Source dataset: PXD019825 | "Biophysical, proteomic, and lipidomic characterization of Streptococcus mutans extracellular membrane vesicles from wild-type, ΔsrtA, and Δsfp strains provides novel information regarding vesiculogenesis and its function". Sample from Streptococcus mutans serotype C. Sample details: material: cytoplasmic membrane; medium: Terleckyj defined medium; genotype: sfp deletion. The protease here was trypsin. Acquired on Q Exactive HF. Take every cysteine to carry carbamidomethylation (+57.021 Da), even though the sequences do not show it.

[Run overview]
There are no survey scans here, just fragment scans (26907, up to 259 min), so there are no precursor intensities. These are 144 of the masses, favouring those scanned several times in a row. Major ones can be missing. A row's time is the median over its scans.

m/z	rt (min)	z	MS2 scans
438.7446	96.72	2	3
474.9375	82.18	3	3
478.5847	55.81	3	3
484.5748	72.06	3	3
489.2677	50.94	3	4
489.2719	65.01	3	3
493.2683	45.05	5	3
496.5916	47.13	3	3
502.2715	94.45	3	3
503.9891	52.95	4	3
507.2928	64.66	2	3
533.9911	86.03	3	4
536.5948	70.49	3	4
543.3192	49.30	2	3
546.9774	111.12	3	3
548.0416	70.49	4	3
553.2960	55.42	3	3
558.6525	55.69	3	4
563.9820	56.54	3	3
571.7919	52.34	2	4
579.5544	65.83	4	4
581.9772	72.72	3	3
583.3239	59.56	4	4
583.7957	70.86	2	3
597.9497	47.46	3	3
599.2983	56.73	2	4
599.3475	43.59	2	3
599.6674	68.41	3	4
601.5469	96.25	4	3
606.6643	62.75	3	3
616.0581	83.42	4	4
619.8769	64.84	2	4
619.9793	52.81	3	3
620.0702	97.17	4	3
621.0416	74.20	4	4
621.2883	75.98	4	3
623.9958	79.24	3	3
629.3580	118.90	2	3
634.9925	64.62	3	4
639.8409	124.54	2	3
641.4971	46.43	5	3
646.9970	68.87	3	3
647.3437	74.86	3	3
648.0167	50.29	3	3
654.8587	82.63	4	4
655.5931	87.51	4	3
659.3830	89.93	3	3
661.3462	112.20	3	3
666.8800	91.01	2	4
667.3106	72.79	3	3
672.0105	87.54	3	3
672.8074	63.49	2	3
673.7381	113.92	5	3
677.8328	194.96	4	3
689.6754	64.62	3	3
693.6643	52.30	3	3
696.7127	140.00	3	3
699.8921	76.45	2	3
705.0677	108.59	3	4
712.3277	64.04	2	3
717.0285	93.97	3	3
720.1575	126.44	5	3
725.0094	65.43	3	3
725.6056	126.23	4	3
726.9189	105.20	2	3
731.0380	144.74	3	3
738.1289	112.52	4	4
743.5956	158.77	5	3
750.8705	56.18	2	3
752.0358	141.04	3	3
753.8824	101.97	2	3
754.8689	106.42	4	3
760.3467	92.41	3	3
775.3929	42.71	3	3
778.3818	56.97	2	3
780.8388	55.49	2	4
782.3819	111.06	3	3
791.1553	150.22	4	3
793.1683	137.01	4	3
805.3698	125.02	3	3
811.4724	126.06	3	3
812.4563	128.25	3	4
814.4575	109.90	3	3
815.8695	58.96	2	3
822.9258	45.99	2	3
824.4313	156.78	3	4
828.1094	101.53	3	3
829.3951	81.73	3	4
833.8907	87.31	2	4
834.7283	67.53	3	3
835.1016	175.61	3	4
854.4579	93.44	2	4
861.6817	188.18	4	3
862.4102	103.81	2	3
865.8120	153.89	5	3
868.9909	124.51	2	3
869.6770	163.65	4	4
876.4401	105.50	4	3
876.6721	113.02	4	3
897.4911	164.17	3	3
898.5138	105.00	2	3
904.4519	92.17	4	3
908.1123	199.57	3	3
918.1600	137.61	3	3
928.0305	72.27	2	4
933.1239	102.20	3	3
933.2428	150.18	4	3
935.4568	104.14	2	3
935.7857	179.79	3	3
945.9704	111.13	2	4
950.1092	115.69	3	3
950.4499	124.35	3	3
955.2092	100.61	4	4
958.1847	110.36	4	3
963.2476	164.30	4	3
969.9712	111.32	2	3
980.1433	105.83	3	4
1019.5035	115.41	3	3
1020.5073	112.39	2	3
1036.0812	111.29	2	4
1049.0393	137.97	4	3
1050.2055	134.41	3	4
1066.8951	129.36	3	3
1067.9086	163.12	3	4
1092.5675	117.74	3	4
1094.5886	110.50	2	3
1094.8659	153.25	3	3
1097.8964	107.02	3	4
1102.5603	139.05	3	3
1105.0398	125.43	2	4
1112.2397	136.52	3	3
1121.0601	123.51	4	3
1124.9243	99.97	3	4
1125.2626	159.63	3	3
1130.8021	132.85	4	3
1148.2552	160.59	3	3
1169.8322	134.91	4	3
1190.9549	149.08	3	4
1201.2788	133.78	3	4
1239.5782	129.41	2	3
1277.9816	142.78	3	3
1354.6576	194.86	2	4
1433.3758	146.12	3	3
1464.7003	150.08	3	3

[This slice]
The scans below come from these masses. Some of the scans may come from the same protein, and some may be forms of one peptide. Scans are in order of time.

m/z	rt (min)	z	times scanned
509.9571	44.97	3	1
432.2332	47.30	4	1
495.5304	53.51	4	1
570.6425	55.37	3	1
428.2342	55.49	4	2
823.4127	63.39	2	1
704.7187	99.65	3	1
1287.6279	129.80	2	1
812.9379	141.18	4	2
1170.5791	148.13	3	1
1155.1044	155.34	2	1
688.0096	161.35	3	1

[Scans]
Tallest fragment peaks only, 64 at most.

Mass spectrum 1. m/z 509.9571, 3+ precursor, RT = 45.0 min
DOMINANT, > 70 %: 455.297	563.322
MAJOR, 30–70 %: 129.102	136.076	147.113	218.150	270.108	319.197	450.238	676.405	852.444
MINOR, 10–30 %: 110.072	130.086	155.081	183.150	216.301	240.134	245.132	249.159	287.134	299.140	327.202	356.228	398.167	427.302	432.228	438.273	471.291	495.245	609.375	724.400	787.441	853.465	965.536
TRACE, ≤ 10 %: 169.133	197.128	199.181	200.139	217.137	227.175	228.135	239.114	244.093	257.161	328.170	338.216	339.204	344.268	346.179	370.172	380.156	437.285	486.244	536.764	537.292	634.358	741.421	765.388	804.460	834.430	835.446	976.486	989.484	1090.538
Interpretation: KQVVPGDQLIMTAK (prob. 0.99)
Protein: 3-hydroxyacyl-[acyl-carrier-protein] dehydratase FabZ (fabZ, A0AAX1K2D6)
Fragment matches:
129.102  y1-H2O
130.086  y1-NH3
147.113  y1
155.081  int. PG
169.133  int. VP-CO
197.128  int. VP
199.181  int. LI-CO
200.139  y2-H2O
217.137  int. IM-CO
218.150  y2
227.175  int. LI
228.135  int. QV
240.134  b2-NH3
244.093  int. DQ
245.132  int. IM
257.161  b2
270.108  int. PGD
319.197  y3
327.202  int. QVV
328.170  int. IMT-H2O
338.216  b3-H2O
339.204  b3-NH3
346.179  int. IMT
356.228  b3
398.167  int. PGDQ
427.302  a4
432.228  y4-H2O
437.285  b4-H2O
438.273  b4-NH3
450.238  y4
455.297  b4
537.292  y10(2+)
563.322  y5
609.375  b6
676.405  y6
724.400  b7
787.441  y7-NH3
804.460  y7
965.536  b9
Further peaks fit a co-eluting peptide: IYYTHSMYPGGLK (3+), giving y5 471.291, y6 634.358, y9 989.484, y10 1090.538

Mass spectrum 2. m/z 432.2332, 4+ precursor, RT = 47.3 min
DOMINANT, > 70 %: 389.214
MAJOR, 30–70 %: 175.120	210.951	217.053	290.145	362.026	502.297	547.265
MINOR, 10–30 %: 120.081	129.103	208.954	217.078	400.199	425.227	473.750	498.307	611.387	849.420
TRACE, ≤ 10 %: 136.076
Interpretation: EALPHRYPM[+15.9949]LLVDR (prob. 0.90)
Protein: 3-hydroxyacyl-[acyl-carrier-protein] dehydratase FabZ (fabZ, A0AAX1K2D6)
Fragment matches:
136.076  Y immonium
175.120  y1
290.145  y2
389.214  y3
425.227  b7-H2O(2+)
473.750  b8-H2O(2+)
502.297  y4
547.265  b9-H2O(2+)
849.420  b7-H2O

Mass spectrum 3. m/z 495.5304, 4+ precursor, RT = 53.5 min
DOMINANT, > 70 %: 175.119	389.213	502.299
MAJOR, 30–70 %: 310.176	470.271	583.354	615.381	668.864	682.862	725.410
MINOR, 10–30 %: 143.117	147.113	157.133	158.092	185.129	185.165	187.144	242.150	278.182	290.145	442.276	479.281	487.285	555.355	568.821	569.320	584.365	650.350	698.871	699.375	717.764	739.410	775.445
Compared with scan 2, the neutral mass is about 253.19 Da heavier. The peaks in common include that scan's y1, y2, y3 and y4.
Interpretation: IREALPHRYPMLLVDR (prob. 0.99)
Protein: 3-hydroxyacyl-[acyl-carrier-protein] dehydratase FabZ (fabZ, A0AAX1K2D6)
Fragment matches:
157.133  int. AL-CO
158.092  y1-NH3
175.119  y1
185.129  int. AL
290.145  y2
389.213  y3
442.276  a4
470.271  b4
487.285  b8(2+)
502.299  y4
555.355  a5
568.821  b9(2+)
569.320  b9(2+) iso1
583.354  b5
615.381  y5
650.350  y10(2+)
682.862  b11(2+)
698.871  y11(2+)
699.375  y11(2+) iso1
739.410  b12(2+)

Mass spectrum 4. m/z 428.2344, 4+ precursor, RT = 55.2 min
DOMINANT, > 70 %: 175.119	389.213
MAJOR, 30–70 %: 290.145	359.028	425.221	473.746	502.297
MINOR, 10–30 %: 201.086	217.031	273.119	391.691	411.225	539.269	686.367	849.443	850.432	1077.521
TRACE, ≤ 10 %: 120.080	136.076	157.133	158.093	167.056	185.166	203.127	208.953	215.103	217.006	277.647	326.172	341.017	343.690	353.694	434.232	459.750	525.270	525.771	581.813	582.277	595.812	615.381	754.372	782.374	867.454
Against scan 2, the neutral mass is about 16.00 Da lighter. Shared peaks include that scan's y1, y2, y3 and y4.
Interpretation: EALPHRYPMLLVDR (prob. 0.99)
Protein: 3-hydroxyacyl-[acyl-carrier-protein] dehydratase FabZ (fabZ, A0AAX1K2D6)
Fragment matches:
136.076  Y immonium
158.093  y1-NH3
175.119  y1
201.086  b2
215.103  int. VD
273.119  y2-NH3
290.145  y2
343.690  b6-H2O(2+)
389.213  y3
411.225  b4
425.221  b7-H2O(2+)
434.232  b7(2+)
473.746  b8-H2O(2+)
502.297  y4
539.269  b9-H2O(2+)
581.813  y9(2+)
595.812  b10-H2O(2+)
615.381  y5
686.367  b6-H2O
782.374  int. PHRYPM
849.443  b7-H2O
850.432  b7-NH3
867.454  b7
1077.521  b9-H2O

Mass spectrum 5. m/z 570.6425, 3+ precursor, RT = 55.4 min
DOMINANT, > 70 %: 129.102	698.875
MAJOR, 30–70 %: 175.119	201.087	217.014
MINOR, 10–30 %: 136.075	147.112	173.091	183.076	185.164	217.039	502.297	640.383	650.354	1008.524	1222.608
Same neutral mass as scan 4, at another charge and at about the same time. Recurring here: scan 4's b2, y1 and y4.
Interpretation: EALPHRYPMLLVDR (prob. 0.90)
Protein: 3-hydroxyacyl-[acyl-carrier-protein] dehydratase FabZ (fabZ, A0AAX1K2D6)
Fragment matches:
136.075  Y immonium
173.091  a2
175.119  y1
183.076  b2-H2O
201.087  b2
502.297  y4
650.354  y10(2+)
698.875  y11(2+)

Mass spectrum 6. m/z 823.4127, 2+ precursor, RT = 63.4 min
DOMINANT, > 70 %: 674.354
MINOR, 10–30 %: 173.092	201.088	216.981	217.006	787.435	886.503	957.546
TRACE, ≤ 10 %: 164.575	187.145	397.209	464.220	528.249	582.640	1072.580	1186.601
Interpretation: AEASTNDAVIPLGEMK (prob. 0.99)
Protein: YtxH domain-containing protein (IGS65_004275, A0AAX1K5R0)
Fragment matches:
173.092  a2
201.088  b2
397.209  int. PLGE
464.220  y4
528.249  int. PLGEM
674.354  y6
787.435  y7
886.503  y8
957.546  y9
1072.580  y10
1186.601  y11

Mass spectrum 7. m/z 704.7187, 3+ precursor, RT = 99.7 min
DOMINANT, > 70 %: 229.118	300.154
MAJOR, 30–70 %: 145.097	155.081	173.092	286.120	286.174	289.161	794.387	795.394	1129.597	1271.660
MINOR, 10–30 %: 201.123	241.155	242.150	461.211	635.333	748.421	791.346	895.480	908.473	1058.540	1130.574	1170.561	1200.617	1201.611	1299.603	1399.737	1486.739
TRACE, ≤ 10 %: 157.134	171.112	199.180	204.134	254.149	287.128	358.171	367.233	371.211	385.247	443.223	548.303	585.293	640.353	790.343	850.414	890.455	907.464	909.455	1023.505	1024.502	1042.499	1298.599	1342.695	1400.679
Interpretation: TAIIGAVSGAAAAYFLSTDKGK (prob. 0.99)
Protein: YtxH domain-containing protein (IGS65_004275, A0AAX1K5R0)
Fragment matches:
145.097  a2
155.081  b2-H2O
173.092  b2
204.134  y2
242.150  int. IGA
286.174  b3
548.303  y5
635.333  y6
748.421  y7
895.480  y8
1058.540  y9
1129.597  y10
1200.617  y11
1201.611  y11 iso1
1271.660  y12
1342.695  y13
1399.737  y14
1486.739  y15

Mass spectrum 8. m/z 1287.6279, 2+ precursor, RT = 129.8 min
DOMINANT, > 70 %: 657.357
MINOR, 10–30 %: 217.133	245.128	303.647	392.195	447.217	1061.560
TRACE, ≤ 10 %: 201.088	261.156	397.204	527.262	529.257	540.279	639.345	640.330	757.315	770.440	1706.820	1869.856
Interpretation: EALPFFYSDLNTDGSFIPLGENK (prob. 0.90)
Protein: Probable DNA-directed RNA polymerase subunit delta (rpoE, Q8DWG2)
Fragment matches:
201.088  b2
217.133  int. PF-CO
245.128  int. PF
261.156  y2
392.195  int. PFF
397.204  int. PLGE
447.217  y4
540.279  b5-H2O
639.345  y6-H2O
640.330  y6-NH3
657.357  y6
757.315  int. PFFYSD
770.440  y7
1061.560  y10
1706.820  y16

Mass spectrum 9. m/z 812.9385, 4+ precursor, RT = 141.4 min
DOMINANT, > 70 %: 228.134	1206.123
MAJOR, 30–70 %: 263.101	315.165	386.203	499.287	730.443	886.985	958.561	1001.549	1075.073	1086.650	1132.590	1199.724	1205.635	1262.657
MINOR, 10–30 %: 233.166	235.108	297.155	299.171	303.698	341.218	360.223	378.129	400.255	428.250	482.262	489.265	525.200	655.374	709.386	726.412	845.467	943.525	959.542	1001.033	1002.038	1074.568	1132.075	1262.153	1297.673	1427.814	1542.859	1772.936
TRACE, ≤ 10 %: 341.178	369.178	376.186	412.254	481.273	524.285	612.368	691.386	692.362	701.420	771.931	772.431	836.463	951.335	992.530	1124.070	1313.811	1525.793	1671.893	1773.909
Interpretation: NILSNLAIFDFDLTEDDILKLDKIENVK (prob. 0.99)
Protein: Reductase (SMU_837, Q8DUR6)
Fragment matches:
228.134  b2
235.108  int. FD-CO
263.101  int. FD
297.155  int. LSN-H2O
299.171  int. NLA
315.165  int. LSN
341.218  b3
360.223  y3
376.186  int. IFD
378.129  int. DFD
386.203  int. SNLA
400.255  a4
412.254  int. NLAI
428.250  b4
489.265  y4
524.285  b5-H2O
525.200  int. FDFD
655.374  b6
709.386  b7-NH3
726.412  b7
730.443  y6
771.931  y13(2+)
772.431  y13(2+) iso1
836.463  y14(2+)
845.467  y7
886.985  y15(2+)
943.525  y16(2+)
958.561  y8
992.530  y17-NH3(2+)
1001.033  y17(2+)
1074.568  y18(2+)
1075.073  y18(2+) iso1
1086.650  y9
1132.075  y19(2+)
1199.724  y10
1205.635  y20(2+)
1262.153  y21(2+)
1262.657  y21(2+) iso1
1297.673  y22(2+)
1542.859  y13
1671.893  y14
1772.936  y15

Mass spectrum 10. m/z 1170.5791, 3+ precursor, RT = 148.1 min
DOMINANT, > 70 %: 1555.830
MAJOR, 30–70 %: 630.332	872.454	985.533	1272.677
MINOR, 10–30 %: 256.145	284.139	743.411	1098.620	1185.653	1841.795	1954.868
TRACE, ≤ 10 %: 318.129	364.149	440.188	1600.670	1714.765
Interpretation: SFEFYNDANVEHFIQIPWSSIIEIGANVNR (prob. 0.90)
Protein: DUF956 family protein (IGS65_009070, A0AAX1K232)
Fragment matches:
256.145  int. PW-CO
284.139  int. PW
364.149  b3
630.332  y6
743.411  y7
872.454  y8
985.533  y9
1098.620  y10
1185.653  y11
1272.677  y12
1555.830  y14
1600.670  b13
1841.795  b15
1954.868  b16

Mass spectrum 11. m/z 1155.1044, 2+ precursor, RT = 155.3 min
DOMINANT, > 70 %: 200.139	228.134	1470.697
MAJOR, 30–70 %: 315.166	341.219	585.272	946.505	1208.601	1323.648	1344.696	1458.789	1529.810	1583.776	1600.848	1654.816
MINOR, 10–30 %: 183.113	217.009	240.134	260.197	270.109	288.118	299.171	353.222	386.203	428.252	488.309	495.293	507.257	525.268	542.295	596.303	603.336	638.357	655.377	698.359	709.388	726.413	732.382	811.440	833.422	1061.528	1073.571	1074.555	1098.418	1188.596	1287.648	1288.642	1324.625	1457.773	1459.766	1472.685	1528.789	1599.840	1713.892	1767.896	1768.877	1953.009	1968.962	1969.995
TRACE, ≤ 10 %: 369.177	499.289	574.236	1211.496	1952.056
Against scan 9, this peptide measures about 939.53 Da lighter. Shared peaks include scan 9's b2, b3, b4, b6 and b7. Moved by the same mass: that scan's y10 to 260.197 (y2 here), y13 to 603.336 (y5 here), y15 to 833.422 (y7 here).
Interpretation: NILSNLAIFDFDLTEDDILK (prob. 0.99)
Protein: Reductase (SMU_837, Q8DUR6)
Fragment matches:
200.139  a2
228.134  b2
260.197  y2
299.171  int. NLA
315.166  int. LSN
341.219  b3
386.203  int. SNLA
428.252  b4
488.309  y4
525.268  b5-NH3
542.295  b5
596.303  y10-NH3(2+)
603.336  y5
638.357  b6-NH3
655.377  b6
709.388  b7-NH3
726.413  b7
732.382  y6
833.422  y7
946.505  y8
1061.528  y9
1208.601  y10
1323.648  y11
1459.766  b13-NH3
1470.697  y12
1583.776  y13
1654.816  y14
1767.896  y15
1968.962  y17

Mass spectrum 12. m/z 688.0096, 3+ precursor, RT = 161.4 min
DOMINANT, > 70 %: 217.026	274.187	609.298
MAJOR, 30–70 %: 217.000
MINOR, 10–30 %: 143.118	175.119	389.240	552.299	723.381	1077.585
Interpretation: EMYFSDLVNAIQVYLEK (prob. 0.60)
Protein: Probable DNA-directed RNA polymerase subunit delta (rpoE, Q8DWG2), if the peptide is right
Fragment matches:
389.240  y3
552.299  y4
1077.585  y9

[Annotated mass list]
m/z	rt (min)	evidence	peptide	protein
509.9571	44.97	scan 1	KQVVPGDQLIMTAK	fabZ
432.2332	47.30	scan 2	EALPHRYPM[+15.9949]LLVDR	fabZ
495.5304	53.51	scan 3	IREALPHRYPMLLVDR	fabZ
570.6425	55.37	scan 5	EALPHRYPMLLVDR	fabZ
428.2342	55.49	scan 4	EALPHRYPMLLVDR	fabZ
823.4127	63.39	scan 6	AEASTNDAVIPLGEMK	YtxH domain-containing protein (A0AAX1K5R0)
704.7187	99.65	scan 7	TAIIGAVSGAAAAYFLSTDKGK	YtxH domain-containing protein (A0AAX1K5R0)
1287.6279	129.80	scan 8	EALPFFYSDLNTDGSFIPLGENK	rpoE
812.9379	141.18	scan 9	NILSNLAIFDFDLTEDDILKLDKIENVK	Reductase (Q8DUR6)
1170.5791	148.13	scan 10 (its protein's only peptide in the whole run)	SFEFYNDANVEHFIQIPWSSIIEIGANVNR	DUF956 family protein (A0AAX1K232) (rests on one peptide)
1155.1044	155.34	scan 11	NILSNLAIFDFDLTEDDILK	Reductase (Q8DUR6)
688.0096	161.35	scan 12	EMYFSDLVNAIQVYLEK (uncertain)	rpoE, if the peptide is right

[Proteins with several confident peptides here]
- Scans 1, 2, 3, 4 and 5: 3 peptides of 3-hydroxyacyl-[acyl-carrier-protein] dehydratase FabZ (fabZ, A0AAX1K2D6). These scans cover residues 7-22 and 94-107 of its 140 residues.
- Scans 6 and 7: 2 peptides of YtxH domain-containing protein (IGS65_004275, A0AAX1K5R0). These scans cover residues 7-28 and 117-132 of its 151 residues.
- Scans 9 and 11: 2 peptides of Reductase (SMU_837, Q8DUR6). These scans cover residues 243-270 of its 280 residues.